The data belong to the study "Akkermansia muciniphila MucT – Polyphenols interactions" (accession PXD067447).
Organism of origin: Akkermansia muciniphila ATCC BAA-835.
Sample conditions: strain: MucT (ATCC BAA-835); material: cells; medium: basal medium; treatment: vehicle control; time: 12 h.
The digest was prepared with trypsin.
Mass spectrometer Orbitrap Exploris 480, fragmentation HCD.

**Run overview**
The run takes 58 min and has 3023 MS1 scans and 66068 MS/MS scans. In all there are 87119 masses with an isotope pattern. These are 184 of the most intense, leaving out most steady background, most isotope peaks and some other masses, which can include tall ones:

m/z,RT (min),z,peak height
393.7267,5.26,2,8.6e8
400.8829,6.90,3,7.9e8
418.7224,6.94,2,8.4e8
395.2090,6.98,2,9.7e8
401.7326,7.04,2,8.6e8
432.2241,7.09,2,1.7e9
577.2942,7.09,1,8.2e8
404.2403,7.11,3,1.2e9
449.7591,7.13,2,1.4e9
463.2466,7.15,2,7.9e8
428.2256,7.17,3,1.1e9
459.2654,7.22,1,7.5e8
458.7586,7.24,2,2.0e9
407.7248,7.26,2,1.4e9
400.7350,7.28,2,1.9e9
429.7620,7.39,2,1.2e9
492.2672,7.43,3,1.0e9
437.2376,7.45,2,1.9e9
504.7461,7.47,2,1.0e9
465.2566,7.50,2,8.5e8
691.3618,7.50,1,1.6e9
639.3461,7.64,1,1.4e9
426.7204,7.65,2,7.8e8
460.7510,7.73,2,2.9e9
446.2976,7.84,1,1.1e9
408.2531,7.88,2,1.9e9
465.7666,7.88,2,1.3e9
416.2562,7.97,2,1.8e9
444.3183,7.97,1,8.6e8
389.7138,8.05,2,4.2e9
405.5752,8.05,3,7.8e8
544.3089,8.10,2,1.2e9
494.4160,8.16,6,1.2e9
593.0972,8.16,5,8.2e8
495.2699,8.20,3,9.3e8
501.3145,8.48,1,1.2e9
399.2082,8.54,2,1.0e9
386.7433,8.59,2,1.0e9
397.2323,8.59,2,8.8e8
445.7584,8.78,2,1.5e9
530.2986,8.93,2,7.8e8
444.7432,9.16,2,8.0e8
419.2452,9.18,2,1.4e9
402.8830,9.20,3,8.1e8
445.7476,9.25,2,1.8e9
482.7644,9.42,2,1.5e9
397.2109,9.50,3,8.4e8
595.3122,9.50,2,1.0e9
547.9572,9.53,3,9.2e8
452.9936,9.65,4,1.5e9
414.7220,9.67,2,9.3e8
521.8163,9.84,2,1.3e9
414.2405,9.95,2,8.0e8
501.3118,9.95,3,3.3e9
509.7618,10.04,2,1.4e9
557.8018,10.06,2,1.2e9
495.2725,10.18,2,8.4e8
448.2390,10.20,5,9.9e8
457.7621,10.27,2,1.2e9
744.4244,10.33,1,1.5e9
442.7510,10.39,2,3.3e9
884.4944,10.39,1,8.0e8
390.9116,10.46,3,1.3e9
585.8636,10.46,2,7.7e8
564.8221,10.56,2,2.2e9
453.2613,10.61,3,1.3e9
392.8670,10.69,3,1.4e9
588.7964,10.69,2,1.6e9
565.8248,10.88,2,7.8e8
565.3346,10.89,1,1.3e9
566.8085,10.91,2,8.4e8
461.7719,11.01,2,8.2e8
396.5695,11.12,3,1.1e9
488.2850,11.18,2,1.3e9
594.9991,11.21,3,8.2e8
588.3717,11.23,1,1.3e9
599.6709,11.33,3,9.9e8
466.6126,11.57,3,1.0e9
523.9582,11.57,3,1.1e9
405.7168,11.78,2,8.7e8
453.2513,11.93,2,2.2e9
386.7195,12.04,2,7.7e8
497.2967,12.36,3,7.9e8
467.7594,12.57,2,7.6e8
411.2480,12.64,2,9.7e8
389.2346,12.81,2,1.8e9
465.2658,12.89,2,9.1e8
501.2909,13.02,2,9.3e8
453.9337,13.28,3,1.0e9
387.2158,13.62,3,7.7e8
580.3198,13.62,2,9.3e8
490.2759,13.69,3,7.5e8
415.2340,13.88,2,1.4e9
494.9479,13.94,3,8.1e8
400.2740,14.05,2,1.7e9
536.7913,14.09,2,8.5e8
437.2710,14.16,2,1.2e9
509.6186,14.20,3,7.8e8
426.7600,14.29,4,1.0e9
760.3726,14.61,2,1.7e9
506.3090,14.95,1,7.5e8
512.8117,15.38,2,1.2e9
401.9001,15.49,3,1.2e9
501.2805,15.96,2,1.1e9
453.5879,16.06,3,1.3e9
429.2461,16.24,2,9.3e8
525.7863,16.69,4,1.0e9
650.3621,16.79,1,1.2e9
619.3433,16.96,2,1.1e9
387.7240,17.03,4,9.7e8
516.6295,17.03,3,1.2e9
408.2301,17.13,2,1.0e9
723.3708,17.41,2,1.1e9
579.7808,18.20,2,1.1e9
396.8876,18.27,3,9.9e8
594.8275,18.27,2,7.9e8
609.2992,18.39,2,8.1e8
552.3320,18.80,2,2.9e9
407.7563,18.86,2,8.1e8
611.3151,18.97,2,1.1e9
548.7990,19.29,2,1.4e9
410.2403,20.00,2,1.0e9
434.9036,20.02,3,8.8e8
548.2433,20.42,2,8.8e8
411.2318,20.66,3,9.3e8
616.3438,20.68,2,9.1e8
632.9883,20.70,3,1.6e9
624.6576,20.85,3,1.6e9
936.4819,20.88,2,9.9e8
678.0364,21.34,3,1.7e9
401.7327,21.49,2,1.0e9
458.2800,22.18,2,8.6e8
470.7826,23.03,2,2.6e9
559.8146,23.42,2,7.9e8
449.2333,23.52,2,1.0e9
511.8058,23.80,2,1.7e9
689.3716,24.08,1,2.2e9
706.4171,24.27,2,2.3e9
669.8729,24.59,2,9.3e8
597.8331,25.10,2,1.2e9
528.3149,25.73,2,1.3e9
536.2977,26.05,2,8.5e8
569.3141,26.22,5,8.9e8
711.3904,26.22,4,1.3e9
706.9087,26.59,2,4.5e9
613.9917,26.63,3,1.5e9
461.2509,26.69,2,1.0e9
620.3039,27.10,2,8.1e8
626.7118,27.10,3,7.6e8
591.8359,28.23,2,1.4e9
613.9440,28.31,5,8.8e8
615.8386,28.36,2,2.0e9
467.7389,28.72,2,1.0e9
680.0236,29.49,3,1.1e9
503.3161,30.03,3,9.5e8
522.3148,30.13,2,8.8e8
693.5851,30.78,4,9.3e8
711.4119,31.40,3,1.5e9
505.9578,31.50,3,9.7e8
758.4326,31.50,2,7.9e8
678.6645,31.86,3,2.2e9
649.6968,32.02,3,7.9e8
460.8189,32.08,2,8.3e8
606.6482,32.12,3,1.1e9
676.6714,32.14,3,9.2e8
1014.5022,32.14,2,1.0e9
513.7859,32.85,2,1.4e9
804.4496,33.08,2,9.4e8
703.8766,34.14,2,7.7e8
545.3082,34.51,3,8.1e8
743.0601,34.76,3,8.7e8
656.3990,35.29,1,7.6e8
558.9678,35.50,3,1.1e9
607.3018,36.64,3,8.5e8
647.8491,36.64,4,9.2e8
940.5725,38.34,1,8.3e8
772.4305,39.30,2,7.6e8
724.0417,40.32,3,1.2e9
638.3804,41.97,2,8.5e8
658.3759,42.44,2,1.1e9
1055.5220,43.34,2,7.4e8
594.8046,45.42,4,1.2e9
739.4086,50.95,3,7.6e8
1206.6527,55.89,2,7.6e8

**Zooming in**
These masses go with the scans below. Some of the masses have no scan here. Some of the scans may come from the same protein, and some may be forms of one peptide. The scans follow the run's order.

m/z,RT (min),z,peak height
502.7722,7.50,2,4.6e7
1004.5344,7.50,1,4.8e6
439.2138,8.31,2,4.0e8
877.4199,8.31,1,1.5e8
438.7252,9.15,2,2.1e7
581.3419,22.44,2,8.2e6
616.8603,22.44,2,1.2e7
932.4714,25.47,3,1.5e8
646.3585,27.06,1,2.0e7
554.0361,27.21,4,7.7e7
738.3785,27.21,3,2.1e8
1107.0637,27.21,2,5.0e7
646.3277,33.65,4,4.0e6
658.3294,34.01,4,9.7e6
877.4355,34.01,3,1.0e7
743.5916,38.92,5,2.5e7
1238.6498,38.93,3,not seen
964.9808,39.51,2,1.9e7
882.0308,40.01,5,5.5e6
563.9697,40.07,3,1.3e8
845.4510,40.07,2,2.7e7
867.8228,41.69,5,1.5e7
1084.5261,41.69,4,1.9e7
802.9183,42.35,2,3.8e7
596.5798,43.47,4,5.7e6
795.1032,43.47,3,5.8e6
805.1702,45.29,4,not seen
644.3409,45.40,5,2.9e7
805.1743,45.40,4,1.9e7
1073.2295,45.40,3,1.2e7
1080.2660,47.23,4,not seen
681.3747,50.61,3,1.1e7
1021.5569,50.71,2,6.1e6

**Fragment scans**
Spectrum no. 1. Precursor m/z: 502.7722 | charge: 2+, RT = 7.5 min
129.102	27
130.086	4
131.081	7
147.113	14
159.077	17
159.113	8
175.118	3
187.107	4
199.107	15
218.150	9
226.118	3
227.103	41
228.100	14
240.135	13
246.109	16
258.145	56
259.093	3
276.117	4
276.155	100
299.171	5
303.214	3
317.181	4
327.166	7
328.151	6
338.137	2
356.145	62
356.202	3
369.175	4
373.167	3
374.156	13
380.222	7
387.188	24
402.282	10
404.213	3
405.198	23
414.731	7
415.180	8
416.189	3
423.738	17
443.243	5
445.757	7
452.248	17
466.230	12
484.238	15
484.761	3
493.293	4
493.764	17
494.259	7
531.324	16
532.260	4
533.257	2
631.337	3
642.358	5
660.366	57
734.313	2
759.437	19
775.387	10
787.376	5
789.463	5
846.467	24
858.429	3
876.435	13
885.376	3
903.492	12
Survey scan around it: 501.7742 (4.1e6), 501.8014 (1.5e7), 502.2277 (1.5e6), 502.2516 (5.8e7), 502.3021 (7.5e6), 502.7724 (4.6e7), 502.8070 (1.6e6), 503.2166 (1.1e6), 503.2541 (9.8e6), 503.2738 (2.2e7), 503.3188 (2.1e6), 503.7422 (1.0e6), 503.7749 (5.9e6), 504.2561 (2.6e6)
Match: TGSVEEVRK (confidence 99%)
Interpreted peaks:
- y1, 147.113
- y2, 303.214
- y3, 402.282
- y4, 531.324
- y5, 660.366
- y6, 759.437
- y6++, 380.222
- y7, 846.467
- y7++, 423.738
- y8, 903.492
- y8++, 452.248
- b2, 159.077
- b3, 246.109
- b8, 858.429
- y1-H2O, 129.102
- y1-NH3, 130.086
- y5-H2O, 642.358
- y7-H2O++, 414.731
- y8-H2O++, 443.243
- b3-H2O, 228.100
- b4-H2O, 327.166
- a2, 131.081
- precursor-H2O++, 493.764
- precursor-NH3++, 494.259

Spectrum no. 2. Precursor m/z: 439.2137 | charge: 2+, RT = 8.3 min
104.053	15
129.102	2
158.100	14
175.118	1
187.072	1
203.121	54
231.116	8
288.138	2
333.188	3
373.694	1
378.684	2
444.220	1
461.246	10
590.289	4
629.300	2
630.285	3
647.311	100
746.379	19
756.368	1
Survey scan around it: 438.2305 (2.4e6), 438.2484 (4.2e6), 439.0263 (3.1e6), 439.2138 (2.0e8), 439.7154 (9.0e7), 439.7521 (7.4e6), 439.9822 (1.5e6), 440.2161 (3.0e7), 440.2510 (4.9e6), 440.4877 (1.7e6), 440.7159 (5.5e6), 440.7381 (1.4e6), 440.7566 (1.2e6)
Match: MVGEQTGR (confidence 99%)
Interpreted peaks:
- y1, 175.118
- y3, 333.188
- y4, 461.246
- y5, 590.289
- y6, 647.311
- y7, 746.379
- y7++, 373.694
- b2, 231.116
- b3, 288.138
- y4-NH3, 444.220
- y6-H2O, 629.300
- y6-NH3, 630.285
- a2, 203.121
- int(GE), 187.072
- imm. M, 104.053

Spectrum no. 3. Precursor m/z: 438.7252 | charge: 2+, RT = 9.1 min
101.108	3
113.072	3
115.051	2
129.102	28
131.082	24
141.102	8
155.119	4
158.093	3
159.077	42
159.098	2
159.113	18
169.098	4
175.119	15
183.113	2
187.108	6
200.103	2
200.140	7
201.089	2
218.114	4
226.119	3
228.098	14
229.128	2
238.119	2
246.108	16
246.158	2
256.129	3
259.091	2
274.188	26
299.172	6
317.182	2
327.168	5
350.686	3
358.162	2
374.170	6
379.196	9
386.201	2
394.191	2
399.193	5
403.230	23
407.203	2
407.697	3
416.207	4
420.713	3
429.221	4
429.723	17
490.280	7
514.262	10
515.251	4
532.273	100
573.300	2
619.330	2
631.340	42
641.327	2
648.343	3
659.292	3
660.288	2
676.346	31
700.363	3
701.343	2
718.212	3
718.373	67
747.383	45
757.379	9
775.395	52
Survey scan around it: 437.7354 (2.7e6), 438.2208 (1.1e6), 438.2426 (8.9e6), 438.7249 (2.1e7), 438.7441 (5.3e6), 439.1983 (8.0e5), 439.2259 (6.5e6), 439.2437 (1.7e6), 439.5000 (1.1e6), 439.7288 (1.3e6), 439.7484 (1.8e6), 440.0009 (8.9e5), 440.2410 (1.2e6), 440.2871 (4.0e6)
Against scan 1, this peptide measures about 128.09 Da lighter. The peaks in common include scan 1's b2 and b3. Shifted by that mass: that scan's y2 to 175.119 (y1 here), y3 to 274.188 (y2 here), y4 to 403.230 (y3 here), y5 to 532.273 (y4 here), y6 to 631.340 (y5 here).
Match: TGSVEEVR (confidence 99%)
Interpreted peaks:
- y1, 175.119
- y2, 274.188
- y3, 403.230
- y4, 532.273
- y5, 631.340
- y6, 718.373
- y7, 775.395
- b2, 159.077
- b3, 246.108
- y1-NH3, 158.093
- y3-NH3, 386.201
- y4-H2O, 514.262
- y4-NH3, 515.251
- y6-H2O, 700.363
- y6-NH3, 701.343
- y6-H2O++, 350.686
- y7-H2O, 757.379
- y7-H2O++, 379.196
- b3-H2O, 228.098
- b4-H2O, 327.168
- a2, 131.082
- a3, 218.114
- precursor-H2O++, 429.723
- int(SV-CO), 159.113
- int(SV-H2O), 169.098
- int(SV), 187.108
- int(EE), 259.091
- int(VEE), 358.162

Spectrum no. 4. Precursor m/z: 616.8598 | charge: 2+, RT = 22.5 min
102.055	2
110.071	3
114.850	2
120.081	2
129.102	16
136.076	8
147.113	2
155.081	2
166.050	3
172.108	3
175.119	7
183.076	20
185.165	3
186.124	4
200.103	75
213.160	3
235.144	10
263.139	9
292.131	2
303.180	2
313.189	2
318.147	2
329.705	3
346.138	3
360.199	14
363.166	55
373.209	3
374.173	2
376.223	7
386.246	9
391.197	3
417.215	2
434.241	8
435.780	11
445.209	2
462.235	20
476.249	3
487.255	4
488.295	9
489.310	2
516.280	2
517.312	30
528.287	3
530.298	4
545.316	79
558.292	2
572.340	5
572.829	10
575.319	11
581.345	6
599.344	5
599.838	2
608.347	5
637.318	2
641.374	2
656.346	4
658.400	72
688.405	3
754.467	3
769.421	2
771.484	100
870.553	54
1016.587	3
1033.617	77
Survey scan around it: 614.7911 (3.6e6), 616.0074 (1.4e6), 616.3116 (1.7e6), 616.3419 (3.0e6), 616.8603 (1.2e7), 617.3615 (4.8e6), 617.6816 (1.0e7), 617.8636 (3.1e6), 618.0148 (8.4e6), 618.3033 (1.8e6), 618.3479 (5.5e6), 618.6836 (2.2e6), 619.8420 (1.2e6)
Match: AQYVLLGKGGAR (confidence 99%)
Interpreted peaks:
- y1, 175.119
- y3, 303.180
- y4, 360.199
- y5, 488.295
- y6, 545.316
- y7, 658.400
- y7++, 329.705
- y8, 771.484
- y8++, 386.246
- y9, 870.553
- y9++, 435.780
- y10, 1033.617
- y10++, 517.312
- y11++, 581.345
- b2, 200.103
- b3, 363.166
- b4, 462.235
- b5, 575.319
- b6, 688.405
- y6-NH3, 528.287
- y7-NH3, 641.374
- y10-NH3, 1016.587
- y11-NH3++, 572.829
- b2-NH3, 183.076
- b3-NH3, 346.138
- b4-NH3, 445.209
- b5-NH3, 558.292
- a2, 172.108
- a4, 434.241
- precursor-NH3++, 608.347
- int(VL-CO), 185.165
- int(GK), 186.124
- int(VL), 213.160
- int(YV-CO), 235.144
- int(YV), 263.139
- int(QY), 292.131
- int(YVL), 376.223
- int(QYV), 391.197
- int(YVLL), 489.310
- imm. Y, 136.076

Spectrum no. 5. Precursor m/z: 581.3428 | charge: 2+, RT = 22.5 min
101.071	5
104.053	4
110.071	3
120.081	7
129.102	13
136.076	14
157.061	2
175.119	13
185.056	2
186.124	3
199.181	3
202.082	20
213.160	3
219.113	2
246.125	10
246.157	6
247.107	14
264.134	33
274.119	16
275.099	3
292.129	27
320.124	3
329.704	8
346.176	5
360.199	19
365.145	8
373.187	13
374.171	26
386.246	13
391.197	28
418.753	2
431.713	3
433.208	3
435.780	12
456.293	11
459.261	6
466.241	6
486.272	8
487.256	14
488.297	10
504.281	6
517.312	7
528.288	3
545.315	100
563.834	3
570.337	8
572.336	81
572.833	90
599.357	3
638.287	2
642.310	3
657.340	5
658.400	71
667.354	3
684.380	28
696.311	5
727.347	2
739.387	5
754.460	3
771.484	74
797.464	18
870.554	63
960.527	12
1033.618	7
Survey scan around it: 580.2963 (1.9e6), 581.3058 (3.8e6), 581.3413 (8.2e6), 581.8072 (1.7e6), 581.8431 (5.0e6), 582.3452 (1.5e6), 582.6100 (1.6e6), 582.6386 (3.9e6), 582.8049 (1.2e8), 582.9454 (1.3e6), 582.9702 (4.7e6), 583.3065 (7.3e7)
Compared with scan 4, this peptide measures about 71.03 Da lighter. The two peak together, so the shorter may have broken off the longer in the ion source. Shared peaks include scan 4's y7, y7++, y8, y8++, y9, y9++, y10 and y10++. Moved by the same mass: scan 4's b3 to 292.129 (b2 here), b4 to 391.197 (b3 here), b5 to 504.281 (b4 here).
Match: QYVLLGKGGAR (confidence 99%)
Interpreted peaks:
- y1, 175.119
- y2, 246.157
- y4, 360.199
- y5, 488.297
- y6, 545.315
- y7, 658.400
- y7++, 329.704
- y8, 771.484
- y8++, 386.246
- y9, 870.554
- y9++, 435.780
- y10, 1033.618
- y10++, 517.312
- b2, 292.129
- b3, 391.197
- b4, 504.281
- y6-NH3, 528.288
- y8-NH3, 754.460
- b2-H2O, 274.119
- b3-H2O, 373.187
- b3-NH3, 374.171
- b4-H2O, 486.272
- b4-NH3, 487.256
- b5-H2O, 599.357
- a1, 101.071
- a2, 264.134
- precursor-H2O++, 572.336
- precursor-NH3++, 572.833
- int(GK), 186.124
- int(VL), 213.160
- imm. Y, 136.076

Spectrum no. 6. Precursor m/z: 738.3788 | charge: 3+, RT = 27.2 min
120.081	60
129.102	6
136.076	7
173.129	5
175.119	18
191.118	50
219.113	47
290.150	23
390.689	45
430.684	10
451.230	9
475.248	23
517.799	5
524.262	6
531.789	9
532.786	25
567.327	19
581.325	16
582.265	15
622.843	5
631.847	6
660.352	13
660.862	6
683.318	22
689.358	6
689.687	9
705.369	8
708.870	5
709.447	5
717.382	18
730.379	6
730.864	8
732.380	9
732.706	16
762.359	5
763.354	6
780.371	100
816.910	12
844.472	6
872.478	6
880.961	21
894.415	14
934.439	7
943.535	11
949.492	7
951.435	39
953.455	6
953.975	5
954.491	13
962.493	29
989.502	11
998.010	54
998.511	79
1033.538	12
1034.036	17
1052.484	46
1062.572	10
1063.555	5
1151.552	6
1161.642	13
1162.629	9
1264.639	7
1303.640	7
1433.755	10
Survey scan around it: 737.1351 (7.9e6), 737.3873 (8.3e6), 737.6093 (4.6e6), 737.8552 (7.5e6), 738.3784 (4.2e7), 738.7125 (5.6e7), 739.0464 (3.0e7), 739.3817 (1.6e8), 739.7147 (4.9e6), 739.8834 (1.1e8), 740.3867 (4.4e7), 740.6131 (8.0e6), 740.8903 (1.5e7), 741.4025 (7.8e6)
Match: FAAYKRPDLVTGNPTMFER (confidence 99%)
Interpreted peaks:
- y1, 175.119
- y3, 451.230
- y4, 582.265
- y5, 683.318
- y6, 780.371
- y6++, 390.689
- y7, 894.415
- y8, 951.435
- y9, 1052.484
- y10, 1151.552
- y11, 1264.639
- y14++, 816.910
- y15++, 880.961
- y16++, 962.493
- y17++, 998.010
- y18++, 1033.538
- y18+++, 689.358
- b2, 219.113
- b3, 290.150
- b8, 949.492
- b8++, 475.248
- b9, 1062.572
- b9++, 531.789
- b10, 1161.642
- b10++, 581.325
- b11++, 631.847
- b13, 1433.755
- b13++, 717.382
- y6-H2O, 762.359
- y16-NH3++, 953.975
- y17-NH3++, 989.502
- b11-H2O++, 622.843
- b13-NH3++, 708.870
- a2, 191.118
- precursor-H2O+++, 732.380
- precursor-NH3+++, 732.706
- imm. F, 120.081
- imm. Y, 136.076
- y18+++ M+1, 689.687
- y17++ M+1, 998.511
- y18++ M+1, 1034.036

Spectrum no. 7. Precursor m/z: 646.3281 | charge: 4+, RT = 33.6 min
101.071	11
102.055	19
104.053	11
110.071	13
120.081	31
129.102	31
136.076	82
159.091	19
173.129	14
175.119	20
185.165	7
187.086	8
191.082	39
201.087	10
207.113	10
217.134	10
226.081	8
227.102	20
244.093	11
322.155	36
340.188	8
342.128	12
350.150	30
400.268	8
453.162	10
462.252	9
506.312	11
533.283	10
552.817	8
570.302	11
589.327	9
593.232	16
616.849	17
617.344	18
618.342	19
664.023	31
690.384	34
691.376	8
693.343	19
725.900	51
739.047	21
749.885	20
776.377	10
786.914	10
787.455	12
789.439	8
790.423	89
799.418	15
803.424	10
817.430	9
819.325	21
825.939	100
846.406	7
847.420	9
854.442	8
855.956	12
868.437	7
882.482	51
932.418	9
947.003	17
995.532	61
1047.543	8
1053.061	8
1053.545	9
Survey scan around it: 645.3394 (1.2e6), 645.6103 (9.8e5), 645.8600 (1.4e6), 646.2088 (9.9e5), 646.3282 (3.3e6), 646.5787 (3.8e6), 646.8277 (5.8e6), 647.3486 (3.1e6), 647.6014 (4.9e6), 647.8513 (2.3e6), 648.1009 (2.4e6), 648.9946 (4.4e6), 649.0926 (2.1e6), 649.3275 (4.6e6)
Match: YWQDPELAEAFQARNKEAFIR (confidence 99%)
Interpreted peaks:
- y1, 175.119
- y4, 506.312
- y9++, 552.817
- y10++, 616.849
- y11++, 690.384
- y12++, 725.900
- y13++, 790.423
- y14++, 825.939
- y15++, 882.482
- y16++, 947.003
- y17++, 995.532
- y17+++, 664.023
- b2, 350.150
- b4, 593.232
- b6, 819.325
- b7, 932.418
- y5-H2O, 617.344
- y14-NH3++, 817.430
- a2, 322.155
- int(AE), 201.087
- int(PE), 227.102
- int(QD), 244.093
- int(PEL), 340.188
- int(DPE), 342.128
- imm. Q, 101.071
- imm. E, 102.055
- imm. F, 120.081
- imm. Y, 136.076
- imm. W, 159.091

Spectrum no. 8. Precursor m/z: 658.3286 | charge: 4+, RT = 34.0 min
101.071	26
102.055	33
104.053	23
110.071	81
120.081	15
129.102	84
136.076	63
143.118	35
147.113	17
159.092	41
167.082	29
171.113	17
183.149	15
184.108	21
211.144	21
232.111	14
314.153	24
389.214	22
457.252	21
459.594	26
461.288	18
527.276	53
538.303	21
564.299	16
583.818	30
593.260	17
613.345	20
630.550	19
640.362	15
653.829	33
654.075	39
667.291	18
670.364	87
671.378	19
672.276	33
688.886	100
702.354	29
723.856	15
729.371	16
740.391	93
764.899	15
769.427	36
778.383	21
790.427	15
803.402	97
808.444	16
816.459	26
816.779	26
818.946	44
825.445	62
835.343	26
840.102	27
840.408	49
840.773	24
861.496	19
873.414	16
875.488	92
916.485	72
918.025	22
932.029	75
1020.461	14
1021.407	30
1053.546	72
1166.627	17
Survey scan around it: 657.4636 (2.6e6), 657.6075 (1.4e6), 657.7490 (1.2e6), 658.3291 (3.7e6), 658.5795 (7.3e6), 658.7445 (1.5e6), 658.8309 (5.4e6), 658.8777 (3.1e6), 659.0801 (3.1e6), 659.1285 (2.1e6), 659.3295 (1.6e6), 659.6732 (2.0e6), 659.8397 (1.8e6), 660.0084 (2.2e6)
Match: QMWKDYEGICPIIHITNAQNQK (confidence 99%)
Interpreted peaks:
- y1, 147.113
- y3, 389.214
- y6, 702.354
- y7, 803.402
- y8, 916.485
- y9, 1053.546
- y9++, 527.276
- y10, 1166.627
- y10++, 583.818
- y11++, 640.362
- y12++, 688.886
- y12+++, 459.594
- y13++, 740.391
- y15++, 825.445
- y1-H2O, 129.102
- b5-NH3, 672.276
- b6-NH3, 835.343
- b8-NH3, 1021.407
- b11-H2O++, 667.291
- a1, 101.071
- a2, 232.111
- precursor-H2O++++, 653.829
- precursor-NH3++++, 654.075
- int(GI-CO), 143.118
- int(GI), 171.113
- int(PI-CO), 183.149
- int(PI), 211.144
- int(ICP), 314.153
- int(PIIH), 461.288
- imm. E, 102.055
- imm. M, 104.053
- imm. H, 110.071
- imm. Y, 136.076
- imm. W, 159.092
Another precursor seems to contribute: LAAEFAERPPRGEIVLLVGGVNAPR, charge 4, m/z 658.62; its peaks: y4 457.252, y6 613.345, y7 670.364, y8 769.427

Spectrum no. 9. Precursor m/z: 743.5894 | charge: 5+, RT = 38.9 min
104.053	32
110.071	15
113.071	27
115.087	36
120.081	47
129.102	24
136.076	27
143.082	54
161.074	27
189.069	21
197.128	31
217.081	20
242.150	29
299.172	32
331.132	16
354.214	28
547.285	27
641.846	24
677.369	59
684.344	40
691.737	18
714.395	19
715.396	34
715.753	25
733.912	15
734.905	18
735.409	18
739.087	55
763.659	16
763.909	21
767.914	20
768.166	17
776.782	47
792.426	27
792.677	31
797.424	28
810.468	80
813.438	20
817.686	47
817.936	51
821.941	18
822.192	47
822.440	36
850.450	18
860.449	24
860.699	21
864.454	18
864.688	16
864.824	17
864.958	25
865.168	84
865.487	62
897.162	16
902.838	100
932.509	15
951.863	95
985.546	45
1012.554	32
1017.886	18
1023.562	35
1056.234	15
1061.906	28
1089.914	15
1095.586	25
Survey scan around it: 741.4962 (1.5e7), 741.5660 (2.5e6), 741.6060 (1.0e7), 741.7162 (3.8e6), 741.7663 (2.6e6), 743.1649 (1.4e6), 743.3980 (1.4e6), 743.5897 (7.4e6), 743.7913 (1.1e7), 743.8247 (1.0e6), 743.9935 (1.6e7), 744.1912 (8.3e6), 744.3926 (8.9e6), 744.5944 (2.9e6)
Match: AAVGMTDNTFNYTLAALRLSHIANGVSKLHGEVSR (confidence 99%)
Interpreted peaks:
- y5, 547.285
- y6, 684.344
- y7, 797.424
- y9, 1012.554
- y12++, 641.846
- y13++, 677.369
- y14++, 733.912
- y19+++, 691.737
- y20+++, 715.396
- y21+++, 739.087
- y22+++, 776.782
- y23+++, 810.468
- y24+++, 864.824
- y25+++, 902.838
- y26+++, 951.863
- y27+++, 985.546
- y28+++, 1023.562
- y29+++, 1061.906
- y30+++, 1095.586
- b2, 143.082
- b3, 242.150
- b4, 299.172
- a2, 115.087
- int(GM-CO), 161.074
- int(GM), 189.069
- int(TD), 217.081
- imm. M, 104.053
- imm. H, 110.071
- imm. F, 120.081
- imm. Y, 136.076

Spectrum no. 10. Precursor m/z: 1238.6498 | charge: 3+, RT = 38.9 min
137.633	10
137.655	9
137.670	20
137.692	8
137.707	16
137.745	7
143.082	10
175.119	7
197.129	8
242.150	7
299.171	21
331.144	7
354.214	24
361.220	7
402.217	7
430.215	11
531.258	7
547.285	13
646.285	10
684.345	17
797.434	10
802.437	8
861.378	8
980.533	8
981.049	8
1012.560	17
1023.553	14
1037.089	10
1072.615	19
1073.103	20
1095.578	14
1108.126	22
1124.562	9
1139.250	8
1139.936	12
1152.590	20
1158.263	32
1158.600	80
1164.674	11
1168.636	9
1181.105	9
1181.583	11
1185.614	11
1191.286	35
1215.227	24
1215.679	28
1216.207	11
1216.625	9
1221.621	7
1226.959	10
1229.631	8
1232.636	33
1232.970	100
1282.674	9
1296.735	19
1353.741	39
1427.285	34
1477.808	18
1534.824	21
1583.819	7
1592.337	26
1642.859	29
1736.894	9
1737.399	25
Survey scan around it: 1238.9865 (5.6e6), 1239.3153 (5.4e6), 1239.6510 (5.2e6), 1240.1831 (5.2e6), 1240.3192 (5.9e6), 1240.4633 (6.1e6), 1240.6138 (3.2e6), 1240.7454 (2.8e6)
Same neutral mass as scan 9, at another charge and at about the same time. Shared peaks include that scan's b2, b3, b4, y5, y6, y7 and y9.
Match: AAVGMTDNTFNYTLAALRLSHIANGVSKLHGEVSR (confidence 99%)
Interpreted peaks:
- y1, 175.119
- y3, 361.220
- y5, 547.285
- y6, 684.345
- y7, 797.434
- y9, 1012.560
- y11, 1168.636
- y12, 1282.674
- y13, 1353.741
- y15++, 802.437
- y19++, 1037.089
- y20++, 1072.615
- y21++, 1108.126
- y22++, 1164.674
- y24++, 1296.735
- y26++, 1427.285
- y27++, 1477.808
- y28++, 1534.824
- y29++, 1592.337
- y30++, 1642.859
- y32++, 1736.894
- y32+++, 1158.263
- y33+++, 1191.286
- b2, 143.082
- b3, 242.150
- b4, 299.171
- b5, 430.215
- b6, 531.258
- b7, 646.285
- b9, 861.378
- b21++, 1124.562
- b22++, 1181.105
- b23++, 1216.625
- y29-NH3++, 1583.819
- a5, 402.217
- precursor-H2O+++, 1232.636
- precursor-NH3+++, 1232.970
- y32+++ M+1, 1158.600
- y32++ M+1, 1737.399

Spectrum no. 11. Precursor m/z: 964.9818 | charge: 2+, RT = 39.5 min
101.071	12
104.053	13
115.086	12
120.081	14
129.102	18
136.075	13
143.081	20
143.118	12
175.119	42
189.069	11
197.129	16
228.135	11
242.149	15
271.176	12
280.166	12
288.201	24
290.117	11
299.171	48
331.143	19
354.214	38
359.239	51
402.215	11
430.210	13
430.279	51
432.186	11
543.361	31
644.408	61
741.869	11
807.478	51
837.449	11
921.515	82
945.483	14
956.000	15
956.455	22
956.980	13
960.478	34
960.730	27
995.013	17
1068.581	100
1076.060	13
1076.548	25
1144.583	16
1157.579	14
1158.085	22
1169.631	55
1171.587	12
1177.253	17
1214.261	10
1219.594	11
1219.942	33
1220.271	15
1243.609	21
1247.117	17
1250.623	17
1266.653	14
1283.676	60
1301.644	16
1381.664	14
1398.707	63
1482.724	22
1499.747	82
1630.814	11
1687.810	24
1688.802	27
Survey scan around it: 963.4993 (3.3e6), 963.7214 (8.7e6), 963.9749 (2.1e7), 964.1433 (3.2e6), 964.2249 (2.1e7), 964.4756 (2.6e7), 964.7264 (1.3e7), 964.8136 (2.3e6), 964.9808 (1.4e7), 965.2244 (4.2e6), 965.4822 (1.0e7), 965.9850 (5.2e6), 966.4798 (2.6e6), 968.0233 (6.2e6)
Compared with scan 9, this peptide measures about 1784.96 Da lighter. The peaks in common include that scan's b2, b3 and b4.
Match: AAVGMTDNTFNYTLAALR (confidence 99%)
Interpreted peaks:
- y1, 175.119
- y2, 288.201
- y3, 359.239
- y4, 430.279
- y5, 543.361
- y6, 644.408
- y7, 807.478
- y8, 921.515
- y9, 1068.581
- y10, 1169.631
- y11, 1283.676
- y12, 1398.707
- y13, 1499.747
- y15, 1687.810
- b2, 143.081
- b3, 242.149
- b4, 299.171
- b5, 430.210
- y2-NH3, 271.176
- y11-NH3, 1266.653
- y12-NH3, 1381.664
- y13-NH3, 1482.724
- y13-NH3++, 741.869
- a2, 115.086
- a5, 402.215
- int(GM), 189.069
- int(AVG), 228.135
- int(GMT), 290.117
- imm. M, 104.053
- imm. F, 120.081
- imm. Y, 136.075
- y15 M+1, 1688.802

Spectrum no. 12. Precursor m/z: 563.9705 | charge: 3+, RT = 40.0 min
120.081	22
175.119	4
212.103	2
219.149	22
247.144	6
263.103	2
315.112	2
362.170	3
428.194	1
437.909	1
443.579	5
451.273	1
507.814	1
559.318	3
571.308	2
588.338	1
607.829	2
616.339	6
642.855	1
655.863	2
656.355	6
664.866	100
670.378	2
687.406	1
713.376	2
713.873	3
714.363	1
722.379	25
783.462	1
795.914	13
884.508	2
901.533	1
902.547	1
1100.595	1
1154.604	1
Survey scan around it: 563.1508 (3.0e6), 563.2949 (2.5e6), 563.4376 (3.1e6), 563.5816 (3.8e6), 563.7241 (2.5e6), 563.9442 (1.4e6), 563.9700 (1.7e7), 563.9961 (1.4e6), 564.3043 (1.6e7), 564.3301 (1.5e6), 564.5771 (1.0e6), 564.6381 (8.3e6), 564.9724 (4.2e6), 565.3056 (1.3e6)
Match: VFDPNCLTIVWARR (confidence 99%)
Interpreted peaks:
- y1, 175.119
- y4, 588.338
- y5, 687.406
- y7, 901.533
- y7++, 451.273
- y8++, 507.814
- y9++, 559.318
- y10++, 616.339
- y11++, 664.866
- y11+++, 443.579
- y12++, 722.379
- y13++, 795.914
- b2, 247.144
- b3, 362.170
- y4-NH3, 571.308
- y5-NH3, 670.378
- y6-NH3, 783.462
- y7-NH3, 884.508
- y9-NH3, 1100.595
- y10-NH3++, 607.829
- y11-H2O++, 655.863
- y11-NH3++, 656.355
- y12-H2O++, 713.376
- y12-NH3++, 713.873
- a2, 219.149
- int(PN), 212.103
- int(FD), 263.103
- int(PNC), 315.112
- int(PNCL), 428.194
- imm. F, 120.081

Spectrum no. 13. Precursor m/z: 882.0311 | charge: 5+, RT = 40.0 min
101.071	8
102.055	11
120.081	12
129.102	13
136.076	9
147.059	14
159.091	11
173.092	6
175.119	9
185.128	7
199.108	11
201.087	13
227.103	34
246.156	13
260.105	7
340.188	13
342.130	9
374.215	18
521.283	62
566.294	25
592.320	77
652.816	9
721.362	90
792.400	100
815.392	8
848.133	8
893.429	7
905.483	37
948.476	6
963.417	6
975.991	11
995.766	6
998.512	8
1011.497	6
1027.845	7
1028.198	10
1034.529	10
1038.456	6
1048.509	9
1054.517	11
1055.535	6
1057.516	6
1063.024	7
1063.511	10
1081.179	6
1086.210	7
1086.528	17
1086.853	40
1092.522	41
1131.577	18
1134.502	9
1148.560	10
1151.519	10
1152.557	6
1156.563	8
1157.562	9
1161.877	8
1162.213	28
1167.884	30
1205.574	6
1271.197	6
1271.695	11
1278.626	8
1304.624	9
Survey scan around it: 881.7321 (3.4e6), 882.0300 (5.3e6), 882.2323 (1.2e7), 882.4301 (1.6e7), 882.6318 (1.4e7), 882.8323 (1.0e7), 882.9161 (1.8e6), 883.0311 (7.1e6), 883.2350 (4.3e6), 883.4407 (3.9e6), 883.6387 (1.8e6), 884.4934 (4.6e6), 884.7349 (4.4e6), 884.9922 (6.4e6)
Match: QMWKDYEGIC[+71.0371]PIIHITNAQNQKYWQDPELAEAFQAR (confidence 35%); alternatively anything else (confidence 65%)
Interpreted peaks:
- y1, 175.119
- y2, 246.156
- y3, 374.215
- y4, 521.283
- y5, 592.320
- y6, 721.362
- y7, 792.400
- y8, 905.483
- y9, 1034.529
- y10, 1131.577
- y10++, 566.294
- b2, 260.105
- b9, 1151.519
- b14++, 893.429
- b17++, 1057.516
- b24+++, 1011.497
- b26+++, 1092.522
- b28+++, 1167.884
- b29+++, 1205.574
- b9-NH3, 1134.502
- b17-H2O++, 1048.509
- a1, 101.071
- int(AE-CO), 173.092
- int(LA), 185.128
- int(PE-CO), 199.108
- int(AE), 201.087
- int(PE), 227.103
- int(PEL), 340.188
- int(DPE), 342.130
- imm. E, 102.055
- imm. F, 120.081
- imm. Y, 136.076
- imm. W, 159.091

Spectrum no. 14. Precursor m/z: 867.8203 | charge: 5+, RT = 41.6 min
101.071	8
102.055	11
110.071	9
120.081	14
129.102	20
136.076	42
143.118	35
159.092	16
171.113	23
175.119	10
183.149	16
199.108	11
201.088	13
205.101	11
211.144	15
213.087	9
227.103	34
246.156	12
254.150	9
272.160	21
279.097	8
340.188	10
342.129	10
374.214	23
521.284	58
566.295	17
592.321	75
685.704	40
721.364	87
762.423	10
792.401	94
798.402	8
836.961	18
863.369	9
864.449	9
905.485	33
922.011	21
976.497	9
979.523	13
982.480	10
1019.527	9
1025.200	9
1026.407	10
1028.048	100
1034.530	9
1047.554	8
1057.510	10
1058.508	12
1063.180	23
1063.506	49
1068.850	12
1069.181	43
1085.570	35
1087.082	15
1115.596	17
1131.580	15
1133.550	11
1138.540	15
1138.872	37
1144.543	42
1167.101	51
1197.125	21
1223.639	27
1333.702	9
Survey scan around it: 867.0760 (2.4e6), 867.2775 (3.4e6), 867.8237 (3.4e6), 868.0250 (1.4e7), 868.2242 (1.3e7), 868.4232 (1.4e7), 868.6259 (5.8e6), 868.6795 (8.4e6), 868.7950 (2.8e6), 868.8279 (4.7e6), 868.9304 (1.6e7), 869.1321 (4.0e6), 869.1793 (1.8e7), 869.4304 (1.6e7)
Match: QMWKDYEGICPIIHITNAQNQKYWQDPELAEAFQAR (confidence 90%)
Interpreted peaks:
- y1, 175.119
- y2, 246.156
- y3, 374.214
- y4, 521.284
- y5, 592.321
- y6, 721.364
- y7, 792.401
- y8, 905.485
- y9, 1034.530
- y10, 1131.580
- y10++, 566.295
- b18++, 1057.510
- b26+++, 1068.850
- y19-NH3++, 1138.540
- a1, 101.071
- int(PEL), 340.188
- int(DPE), 342.129
- imm. E, 102.055
- imm. H, 110.071
- imm. F, 120.081
- imm. Y, 136.076
- imm. W, 159.092
- b26+++ M+1, 1069.181

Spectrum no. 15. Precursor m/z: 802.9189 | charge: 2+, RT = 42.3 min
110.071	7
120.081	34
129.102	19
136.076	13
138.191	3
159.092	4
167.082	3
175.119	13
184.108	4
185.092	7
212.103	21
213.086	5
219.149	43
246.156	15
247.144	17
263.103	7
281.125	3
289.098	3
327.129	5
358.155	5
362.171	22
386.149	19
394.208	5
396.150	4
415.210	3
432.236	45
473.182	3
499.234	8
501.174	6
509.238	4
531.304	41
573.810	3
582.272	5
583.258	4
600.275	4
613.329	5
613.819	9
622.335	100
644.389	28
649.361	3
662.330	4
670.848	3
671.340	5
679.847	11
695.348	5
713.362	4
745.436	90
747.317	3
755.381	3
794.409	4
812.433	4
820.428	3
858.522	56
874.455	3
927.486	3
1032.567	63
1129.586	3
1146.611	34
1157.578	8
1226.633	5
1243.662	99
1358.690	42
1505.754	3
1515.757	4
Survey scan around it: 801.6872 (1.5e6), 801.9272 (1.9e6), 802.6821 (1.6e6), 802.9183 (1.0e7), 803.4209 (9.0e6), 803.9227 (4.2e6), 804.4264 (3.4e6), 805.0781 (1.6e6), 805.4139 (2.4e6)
Relative to scan 12, this peptide measures about 85.07 Da lighter. Shared peaks include that scan's b2, b3 and y1. Moved by the same mass, divided by the ion's charge: that scan's y10++ to 573.810 (y9++ here), y11++ to 622.335 (y10++ here), y12++ to 679.847 (y11++ here).
Match: VFDPNC[+71.0371]LTIVWAR (confidence 90%)
Interpreted peaks:
- y1, 175.119
- y2, 246.156
- y3, 432.236
- y4, 531.304
- y5, 644.389
- y6, 745.436
- y7, 858.522
- y8, 1032.567
- y9, 1146.611
- y9++, 573.810
- y10, 1243.662
- y10++, 622.335
- y11, 1358.690
- y11++, 679.847
- y12, 1505.754
- b2, 247.144
- b3, 362.171
- b6, 747.317
- y3-NH3, 415.210
- y9-NH3, 1129.586
- y10-NH3, 1226.633
- y10-H2O++, 613.329
- y10-NH3++, 613.819
- y11-H2O++, 670.848
- y11-NH3++, 671.340
- a2, 219.149
- precursor-NH3++, 794.409
- int(PN-CO), 184.108
- int(DP-CO), 185.092
- int(PN), 212.103
- int(DP), 213.086
- int(FD), 263.103
- int(NC[+71.0371]), 289.098
- int(DPN), 327.129
- int(PNC[+71.0371]), 386.149
- int(PNC[+71.0371]L), 499.234
- int(DPNC[+71.0371]), 501.174
- int(PNC[+71.0371]LTI), 713.362
- imm. F, 120.081
- imm. W, 159.092

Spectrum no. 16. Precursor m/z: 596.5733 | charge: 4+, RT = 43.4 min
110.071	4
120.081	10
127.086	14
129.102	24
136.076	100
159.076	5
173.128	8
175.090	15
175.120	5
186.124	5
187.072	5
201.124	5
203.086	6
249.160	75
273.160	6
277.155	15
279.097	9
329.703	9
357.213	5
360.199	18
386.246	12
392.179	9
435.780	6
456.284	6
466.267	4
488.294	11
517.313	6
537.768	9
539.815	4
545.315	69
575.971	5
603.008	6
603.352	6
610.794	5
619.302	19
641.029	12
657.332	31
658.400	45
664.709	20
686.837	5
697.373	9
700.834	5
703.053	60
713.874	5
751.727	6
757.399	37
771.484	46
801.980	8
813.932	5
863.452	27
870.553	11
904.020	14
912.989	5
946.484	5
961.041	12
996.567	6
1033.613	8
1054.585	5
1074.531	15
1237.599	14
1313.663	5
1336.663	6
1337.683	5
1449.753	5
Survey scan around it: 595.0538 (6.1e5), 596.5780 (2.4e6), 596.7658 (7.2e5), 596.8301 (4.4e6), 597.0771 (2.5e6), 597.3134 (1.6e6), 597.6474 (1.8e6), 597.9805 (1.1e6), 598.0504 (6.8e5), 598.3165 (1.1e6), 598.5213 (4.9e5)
Against scan 4, this peptide measures about 1150.56 Da heavier. Shared peaks include that scan's y7, y7++, y8, y8++, y9, y9++, y10 and y10++.
Match: LYDANGFTRIAQYVLLGKGGAR (confidence 90%)
Interpreted peaks:
- y1, 175.120
- y4, 360.199
- y5, 488.294
- y6, 545.315
- y6++, 273.160
- y7, 658.400
- y7++, 329.703
- y8, 771.484
- y8++, 386.246
- y9, 870.553
- y9++, 435.780
- y10, 1033.613
- y10++, 517.313
- y15++, 801.980
- y17++, 904.020
- y18++, 961.041
- y18+++, 641.029
- y19++, 996.567
- y19+++, 664.709
- y20+++, 703.053
- y21+++, 757.399
- b2, 277.155
- b3, 392.179
- b15++, 863.452
- a2, 249.160
- int(DA-CO), 159.076
- int(GK), 186.124
- int(DA), 187.072
- int(YD), 279.097
- imm. F, 120.081
- imm. Y, 136.076

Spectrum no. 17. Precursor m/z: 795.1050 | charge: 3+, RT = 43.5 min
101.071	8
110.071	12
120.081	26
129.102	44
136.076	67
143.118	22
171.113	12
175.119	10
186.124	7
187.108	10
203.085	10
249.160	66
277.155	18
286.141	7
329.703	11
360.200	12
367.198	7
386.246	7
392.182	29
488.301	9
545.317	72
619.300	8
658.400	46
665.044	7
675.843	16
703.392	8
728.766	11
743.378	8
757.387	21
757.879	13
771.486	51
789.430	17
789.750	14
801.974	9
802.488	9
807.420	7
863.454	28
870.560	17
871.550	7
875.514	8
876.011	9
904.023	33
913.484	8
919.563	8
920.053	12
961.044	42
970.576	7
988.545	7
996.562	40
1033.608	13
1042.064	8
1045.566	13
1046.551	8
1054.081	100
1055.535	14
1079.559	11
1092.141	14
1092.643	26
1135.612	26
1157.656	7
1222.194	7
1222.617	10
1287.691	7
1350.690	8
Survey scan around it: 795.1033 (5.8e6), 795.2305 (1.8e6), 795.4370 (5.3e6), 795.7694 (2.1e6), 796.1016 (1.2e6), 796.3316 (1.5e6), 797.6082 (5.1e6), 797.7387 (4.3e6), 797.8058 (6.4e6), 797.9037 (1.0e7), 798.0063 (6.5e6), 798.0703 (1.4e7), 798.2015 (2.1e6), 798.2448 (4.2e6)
The same neutral mass as scan 16, at another charge and at about the same time. Recurring here: scan 16's y8, y8++, y9, y10, y15++, y17++, y18++ and y19++.
Match: LYDANGFTRIAQYVLLGKGGAR (confidence 99%)
Interpreted peaks:
- y1, 175.119
- y4, 360.200
- y5, 488.301
- y6, 545.317
- y7, 658.400
- y7++, 329.703
- y8, 771.486
- y8++, 386.246
- y9, 870.560
- y10, 1033.608
- y15++, 801.974
- y16++, 875.514
- y17++, 904.023
- y18++, 961.044
- y19++, 996.562
- y20++, 1054.081
- y21++, 1135.612
- b2, 277.155
- b3, 392.182
- b11, 1222.617
- b12, 1350.690
- b12++, 675.843
- b13++, 757.387
- b15++, 863.454
- y20-NH3++, 1045.566
- a2, 249.160
- precursor-NH3+++, 789.430
- int(LG-CO), 143.118
- int(LG), 171.113
- int(GK), 186.124
- imm. Q, 101.071
- imm. F, 120.081
- imm. Y, 136.076
- y16++ M+1, 876.011

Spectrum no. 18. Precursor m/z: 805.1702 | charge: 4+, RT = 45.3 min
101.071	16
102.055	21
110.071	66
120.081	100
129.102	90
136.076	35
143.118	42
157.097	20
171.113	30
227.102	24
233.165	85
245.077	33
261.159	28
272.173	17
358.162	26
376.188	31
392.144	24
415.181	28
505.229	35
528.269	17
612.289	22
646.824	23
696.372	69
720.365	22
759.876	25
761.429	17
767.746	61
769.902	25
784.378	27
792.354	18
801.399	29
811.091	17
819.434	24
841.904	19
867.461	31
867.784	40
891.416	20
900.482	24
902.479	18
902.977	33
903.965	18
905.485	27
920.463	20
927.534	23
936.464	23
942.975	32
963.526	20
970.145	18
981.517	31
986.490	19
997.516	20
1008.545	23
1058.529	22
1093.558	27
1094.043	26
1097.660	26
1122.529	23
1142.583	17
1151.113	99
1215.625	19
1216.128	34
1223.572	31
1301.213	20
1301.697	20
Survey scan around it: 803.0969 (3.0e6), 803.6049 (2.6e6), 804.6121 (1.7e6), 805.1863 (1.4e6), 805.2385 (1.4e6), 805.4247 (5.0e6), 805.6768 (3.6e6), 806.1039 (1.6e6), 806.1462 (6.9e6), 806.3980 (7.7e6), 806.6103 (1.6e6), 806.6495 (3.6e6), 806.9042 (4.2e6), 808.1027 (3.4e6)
Match: LFDELGIEPEIYHLNEAHGLAAAFHVLAK (confidence 90%)
Interpreted peaks:
- y9, 927.534
- y11, 1097.660
- y18++, 981.517
- y21++, 1151.113
- y21+++, 767.746
- y22++, 1215.625
- y24+++, 867.461
- b2, 261.159
- b3, 376.188
- b4, 505.229
- y1-H2O, 129.102
- y20-H2O++, 1093.558
- y21-NH3++, 1142.583
- a2, 233.165
- int(DEL), 358.162
- int(FDE), 392.144
- int(DELG), 415.181
- imm. E, 102.055
- imm. H, 110.071
- imm. F, 120.081
- imm. Y, 136.076
- y22++ M+1, 1216.128
Another precursor seems to contribute: SPKTEVIDGVEHFVVSCGITSDSHPFFTGK, charge 4, m/z 805.90; its peaks: y6 696.372, y8 920.463, y10 1122.529, y11 1223.572

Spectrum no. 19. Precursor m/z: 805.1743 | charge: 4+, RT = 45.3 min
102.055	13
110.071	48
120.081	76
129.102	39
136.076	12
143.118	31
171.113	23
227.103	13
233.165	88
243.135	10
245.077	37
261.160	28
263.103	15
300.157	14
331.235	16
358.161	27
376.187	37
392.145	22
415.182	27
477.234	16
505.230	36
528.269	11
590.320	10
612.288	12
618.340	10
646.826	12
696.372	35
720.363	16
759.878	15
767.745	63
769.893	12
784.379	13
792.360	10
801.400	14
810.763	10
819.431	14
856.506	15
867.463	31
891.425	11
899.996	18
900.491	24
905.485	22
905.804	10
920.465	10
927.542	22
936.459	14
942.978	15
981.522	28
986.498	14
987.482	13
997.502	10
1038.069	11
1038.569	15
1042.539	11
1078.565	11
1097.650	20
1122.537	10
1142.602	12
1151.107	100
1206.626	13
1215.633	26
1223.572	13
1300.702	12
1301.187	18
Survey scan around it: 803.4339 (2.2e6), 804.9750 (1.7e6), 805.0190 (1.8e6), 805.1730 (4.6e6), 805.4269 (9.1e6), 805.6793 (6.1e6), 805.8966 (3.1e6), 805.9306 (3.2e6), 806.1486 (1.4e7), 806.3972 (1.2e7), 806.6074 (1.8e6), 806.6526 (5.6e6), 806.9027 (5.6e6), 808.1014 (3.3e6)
Same precursor as scan 18 and at about the same time. Shared peaks include that scan's b4, y9, y11, y18++, y21++, y21+++, y22++ and y24+++.
Match: LFDELGIEPEIYHLNEAHGLAAAFHVLAK (confidence 90%)
Interpreted peaks:
- y3, 331.235
- y8, 856.506
- y9, 927.542
- y11, 1097.650
- y17++, 899.996
- y18++, 981.522
- y19++, 1038.069
- y21++, 1151.107
- y21+++, 767.745
- y22++, 1215.633
- y22+++, 810.763
- y24++, 1300.702
- y24+++, 867.463
- b2, 261.160
- b3, 376.187
- b4, 505.230
- y1-H2O, 129.102
- y21-NH3++, 1142.602
- y22-H2O++, 1206.626
- a2, 233.165
- a4, 477.234
- int(LG-CO), 143.118
- int(LG), 171.113
- int(EP), 227.103
- int(EL), 243.135
- int(DE), 245.077
- int(FD), 263.103
- int(ELG), 300.157
- int(DEL), 358.161
- int(FDE), 392.145
- int(DELG), 415.182
- imm. E, 102.055
- imm. H, 110.071
- imm. F, 120.081
- imm. Y, 136.076
- y17++ M+1, 900.491
- y19++ M+1, 1038.569

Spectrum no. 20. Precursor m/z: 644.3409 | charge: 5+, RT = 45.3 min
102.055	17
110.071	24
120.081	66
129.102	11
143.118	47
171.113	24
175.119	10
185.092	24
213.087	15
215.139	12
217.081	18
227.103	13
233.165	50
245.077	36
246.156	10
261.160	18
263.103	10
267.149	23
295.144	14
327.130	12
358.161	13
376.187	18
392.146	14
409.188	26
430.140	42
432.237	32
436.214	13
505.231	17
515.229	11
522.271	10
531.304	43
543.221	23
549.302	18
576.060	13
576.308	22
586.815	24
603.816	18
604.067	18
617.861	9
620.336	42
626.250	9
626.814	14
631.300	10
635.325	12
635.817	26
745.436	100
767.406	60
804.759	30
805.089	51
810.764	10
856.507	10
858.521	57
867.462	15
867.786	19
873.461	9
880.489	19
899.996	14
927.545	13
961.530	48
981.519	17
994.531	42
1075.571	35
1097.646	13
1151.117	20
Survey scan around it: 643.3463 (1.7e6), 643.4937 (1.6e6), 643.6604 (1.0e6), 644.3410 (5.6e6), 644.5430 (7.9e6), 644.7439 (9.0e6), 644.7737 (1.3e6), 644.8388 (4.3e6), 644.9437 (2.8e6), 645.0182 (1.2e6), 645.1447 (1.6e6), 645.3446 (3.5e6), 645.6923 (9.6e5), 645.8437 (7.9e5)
Same neutral mass as scan 19, at another charge and at about the same time. Recurring here: that scan's y8, y9, y11, y17++, y18++, y21++, y22+++ and y24+++.
Match: LFDELGIEPEIYHLNEAHGLAAAFHVLAK (confidence 90%)
Interpreted peaks:
- y8, 856.507
- y9, 927.545
- y11, 1097.646
- y12++, 617.861
- y17++, 899.996
- y18++, 981.519
- y21++, 1151.117
- y22+++, 810.764
- y24+++, 867.462
- b2, 261.160
- b3, 376.187
- b4, 505.231
- y1-H2O, 129.102
- a2, 233.165
- int(DEL), 358.161
- int(FDE), 392.146
- imm. E, 102.055
- imm. H, 110.071
- imm. F, 120.081

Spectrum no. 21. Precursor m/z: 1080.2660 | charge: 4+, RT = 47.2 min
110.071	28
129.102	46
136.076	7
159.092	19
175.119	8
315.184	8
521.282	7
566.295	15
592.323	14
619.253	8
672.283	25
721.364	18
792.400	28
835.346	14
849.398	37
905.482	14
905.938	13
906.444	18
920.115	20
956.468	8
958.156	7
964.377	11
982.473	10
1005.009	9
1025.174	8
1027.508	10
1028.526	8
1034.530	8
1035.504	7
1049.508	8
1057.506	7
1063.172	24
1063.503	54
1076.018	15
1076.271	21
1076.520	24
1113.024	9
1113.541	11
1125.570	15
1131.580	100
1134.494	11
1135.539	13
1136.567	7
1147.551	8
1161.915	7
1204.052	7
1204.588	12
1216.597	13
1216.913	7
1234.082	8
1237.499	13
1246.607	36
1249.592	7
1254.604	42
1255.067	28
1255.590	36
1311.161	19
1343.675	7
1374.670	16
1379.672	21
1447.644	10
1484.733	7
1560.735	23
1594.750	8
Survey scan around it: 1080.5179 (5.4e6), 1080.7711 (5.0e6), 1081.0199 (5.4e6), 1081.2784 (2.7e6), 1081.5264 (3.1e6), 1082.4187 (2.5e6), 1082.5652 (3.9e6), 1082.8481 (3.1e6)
Against scan 14, the neutral mass is about 17.03 Da lighter. Recurring here: that scan's y4, y5, y6, y7, y8, y9, y10 and y10++. Moved by the same mass, divided by the ion's charge: scan 14's b26+++ to 1063.172.
Match: [-17.0265]-QMWKDYEGICPIIHITNAQNQKYWQDPELAEAFQAR (confidence 99%)
Interpreted peaks:
- y1, 175.119
- y4, 521.282
- y5, 592.323
- y6, 721.364
- y7, 792.400
- y8, 905.482
- y9, 1034.530
- y10, 1131.580
- y10++, 566.295
- y11, 1246.607
- y12, 1374.670
- y21++, 1254.604
- y22++, 1311.161
- y30+++, 1161.915
- b5, 672.283
- b6, 835.346
- b7, 964.377
- b9, 1134.494
- b10, 1237.499
- b10++, 619.253
- b12, 1447.644
- b13, 1560.735
- b14++, 849.398
- b15++, 905.938
- b16++, 956.468
- b19++, 1113.024
- b21++, 1234.082
- b23++, 1379.672
- b23+++, 920.115
- b26+++, 1063.172
- precursor-NH3++++, 1076.018
- int(WK), 315.184
- imm. H, 110.071
- imm. Y, 136.076
- imm. W, 159.092
- b15++ M+1, 906.444
- b26+++ M+1, 1063.503
- precursor-NH3++++ M+1, 1076.271
- precursor-NH3++++ M+2, 1076.520

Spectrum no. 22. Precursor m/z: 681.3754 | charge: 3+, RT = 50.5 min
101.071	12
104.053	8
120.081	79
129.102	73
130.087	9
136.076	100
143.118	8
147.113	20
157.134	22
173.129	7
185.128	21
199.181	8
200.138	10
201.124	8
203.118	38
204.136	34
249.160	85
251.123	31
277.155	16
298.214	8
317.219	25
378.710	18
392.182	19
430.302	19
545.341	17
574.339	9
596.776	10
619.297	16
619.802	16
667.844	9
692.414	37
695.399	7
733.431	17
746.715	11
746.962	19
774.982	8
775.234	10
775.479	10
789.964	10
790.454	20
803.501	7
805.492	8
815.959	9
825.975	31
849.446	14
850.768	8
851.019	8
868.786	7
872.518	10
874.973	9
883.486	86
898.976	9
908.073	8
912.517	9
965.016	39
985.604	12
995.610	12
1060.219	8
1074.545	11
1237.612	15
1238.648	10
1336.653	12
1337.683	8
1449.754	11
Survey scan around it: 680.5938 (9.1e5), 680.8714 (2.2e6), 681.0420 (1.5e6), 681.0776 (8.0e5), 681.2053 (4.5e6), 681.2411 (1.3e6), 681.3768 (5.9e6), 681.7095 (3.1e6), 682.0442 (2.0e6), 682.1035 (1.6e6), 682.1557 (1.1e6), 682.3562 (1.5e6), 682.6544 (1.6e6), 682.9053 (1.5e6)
Against scan 16, this peptide measures about 341.16 Da lighter. Recurring here: that scan's b2 and b3. Shifted by that mass, divided by the ion's charge: that scan's y17++ to 733.431 (y13++ here), y18++ to 790.454 (y14++ here), y19++ to 825.975 (y15++ here).
Match: LYDANGFTRIAQYVLLGK (confidence 99%)
Interpreted peaks:
- y1, 147.113
- y2, 204.136
- y3, 317.219
- y4, 430.302
- y13++, 733.431
- y14++, 790.454
- y15++, 825.975
- y16++, 883.486
- y17++, 965.016
- b2, 277.155
- b3, 392.182
- y1-H2O, 129.102
- y1-NH3, 130.087
- y16-NH3++, 874.973
- a2, 249.160
- int(IA-CO), 157.134
- int(IA), 185.128
- imm. Q, 101.071
- imm. F, 120.081
- imm. Y, 136.076

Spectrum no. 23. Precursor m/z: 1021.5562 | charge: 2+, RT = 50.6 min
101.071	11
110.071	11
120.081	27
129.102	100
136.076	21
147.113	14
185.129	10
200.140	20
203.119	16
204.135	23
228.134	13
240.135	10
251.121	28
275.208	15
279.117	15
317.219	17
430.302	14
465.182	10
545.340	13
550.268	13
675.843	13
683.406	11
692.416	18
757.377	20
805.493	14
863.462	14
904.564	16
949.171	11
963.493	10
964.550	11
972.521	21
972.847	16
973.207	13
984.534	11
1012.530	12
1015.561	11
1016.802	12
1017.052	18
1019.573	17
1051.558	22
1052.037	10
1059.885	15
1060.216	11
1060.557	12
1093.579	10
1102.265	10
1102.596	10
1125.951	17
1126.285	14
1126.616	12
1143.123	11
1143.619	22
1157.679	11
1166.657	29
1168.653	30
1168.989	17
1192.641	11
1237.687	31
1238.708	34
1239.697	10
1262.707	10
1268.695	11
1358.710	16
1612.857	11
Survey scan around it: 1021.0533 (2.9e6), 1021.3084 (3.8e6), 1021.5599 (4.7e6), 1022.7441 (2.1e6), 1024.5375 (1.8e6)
Same neutral mass as scan 22, in a different charge state and at about the same time. The peaks in common include scan 22's y1, y2, y3 and y4.
Match: LYDANGFTRIAQYVLLGK (confidence 90%)
Interpreted peaks:
- y1, 147.113
- y2, 204.135
- y3, 317.219
- y4, 430.302
- b12++, 675.843
- b13++, 757.377
- b15++, 863.462
- y1-H2O, 129.102
- imm. Q, 101.071
- imm. F, 120.081
- imm. Y, 136.076

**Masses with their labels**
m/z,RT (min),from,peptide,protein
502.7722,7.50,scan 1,TGSVEEVRK,Alpha-glucan phosphorylase (B2UMC9)
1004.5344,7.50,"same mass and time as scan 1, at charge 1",TGSVEEVRK,Alpha-glucan phosphorylase (B2UMC9)
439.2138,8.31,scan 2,MVGEQTGR,Alpha-glucan phosphorylase (B2UMC9)
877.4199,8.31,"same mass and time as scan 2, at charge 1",MVGEQTGR,Alpha-glucan phosphorylase (B2UMC9)
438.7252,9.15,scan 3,TGSVEEVR,Alpha-glucan phosphorylase (B2UMC9)
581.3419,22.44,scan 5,QYVLLGKGGAR,Alpha-glucan phosphorylase (B2UMC9)
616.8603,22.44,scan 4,AQYVLLGKGGAR,Alpha-glucan phosphorylase (B2UMC9)
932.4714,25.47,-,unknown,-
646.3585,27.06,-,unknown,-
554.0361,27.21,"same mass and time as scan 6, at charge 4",FAAYKRPDLVTGNPTMFER,Alpha-glucan phosphorylase (B2UMC9)
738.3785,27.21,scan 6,FAAYKRPDLVTGNPTMFER,Alpha-glucan phosphorylase (B2UMC9)
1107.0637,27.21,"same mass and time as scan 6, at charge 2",FAAYKRPDLVTGNPTMFER,Alpha-glucan phosphorylase (B2UMC9)
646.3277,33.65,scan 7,YWQDPELAEAFQARNKEAFIR,Alpha-glucan phosphorylase (B2UMC9)
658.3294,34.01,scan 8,QMWKDYEGICPIIHITNAQNQK,Alpha-glucan phosphorylase (B2UMC9)
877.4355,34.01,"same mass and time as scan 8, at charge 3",QMWKDYEGICPIIHITNAQNQK,Alpha-glucan phosphorylase (B2UMC9)
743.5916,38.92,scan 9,AAVGMTDNTFNYTLAALRLSHIANGVSKLHGEVSR,Alpha-glucan phosphorylase (B2UMC9)
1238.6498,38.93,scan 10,AAVGMTDNTFNYTLAALRLSHIANGVSKLHGEVSR,Alpha-glucan phosphorylase (B2UMC9)
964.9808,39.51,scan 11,AAVGMTDNTFNYTLAALR,Alpha-glucan phosphorylase (B2UMC9)
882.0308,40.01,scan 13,QMWKDYEGIC[+71.0371]PIIHITNAQNQKYWQDPELAEAFQAR (only a guess),"Alpha-glucan phosphorylase (B2UMC9), if the peptide is right"
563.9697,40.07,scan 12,VFDPNCLTIVWARR,Alpha-glucan phosphorylase (B2UMC9)
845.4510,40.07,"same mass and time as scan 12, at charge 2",VFDPNCLTIVWARR,Alpha-glucan phosphorylase (B2UMC9)
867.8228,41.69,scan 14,QMWKDYEGICPIIHITNAQNQKYWQDPELAEAFQAR,Alpha-glucan phosphorylase (B2UMC9)
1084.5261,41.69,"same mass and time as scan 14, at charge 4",QMWKDYEGICPIIHITNAQNQKYWQDPELAEAFQAR,Alpha-glucan phosphorylase (B2UMC9)
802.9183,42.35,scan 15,VFDPNC[+71.0371]LTIVWAR,Alpha-glucan phosphorylase (B2UMC9)
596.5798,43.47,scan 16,LYDANGFTRIAQYVLLGKGGAR,Alpha-glucan phosphorylase (B2UMC9)
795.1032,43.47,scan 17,LYDANGFTRIAQYVLLGKGGAR,Alpha-glucan phosphorylase (B2UMC9)
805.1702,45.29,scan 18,LFDELGIEPEIYHLNEAHGLAAAFHVLAK,Alpha-glucan phosphorylase (B2UMC9)
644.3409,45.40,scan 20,LFDELGIEPEIYHLNEAHGLAAAFHVLAK,Alpha-glucan phosphorylase (B2UMC9)
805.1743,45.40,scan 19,LFDELGIEPEIYHLNEAHGLAAAFHVLAK,Alpha-glucan phosphorylase (B2UMC9)
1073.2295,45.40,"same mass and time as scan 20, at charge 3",LFDELGIEPEIYHLNEAHGLAAAFHVLAK,Alpha-glucan phosphorylase (B2UMC9)
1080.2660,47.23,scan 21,[-17.0265]-QMWKDYEGICPIIHITNAQNQKYWQDPELAEAFQAR,Alpha-glucan phosphorylase (B2UMC9)
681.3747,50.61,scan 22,LYDANGFTRIAQYVLLGK,Alpha-glucan phosphorylase (B2UMC9)
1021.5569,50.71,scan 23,LYDANGFTRIAQYVLLGK,Alpha-glucan phosphorylase (B2UMC9)

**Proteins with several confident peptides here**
- Scans 1, 2, 3, 4, 5, 6, 7, 8, 9, 10, 11, 12, 14, 15, 16, 17, 18, 19, 20, 21, 22 and 23: 16 peptides of Alpha-glucan phosphorylase (Amuc_0235, B2UMC9). These scans cover residues 150-209, 247-324 and 336-376 of its 554 residues. Scan 13 may belong here too.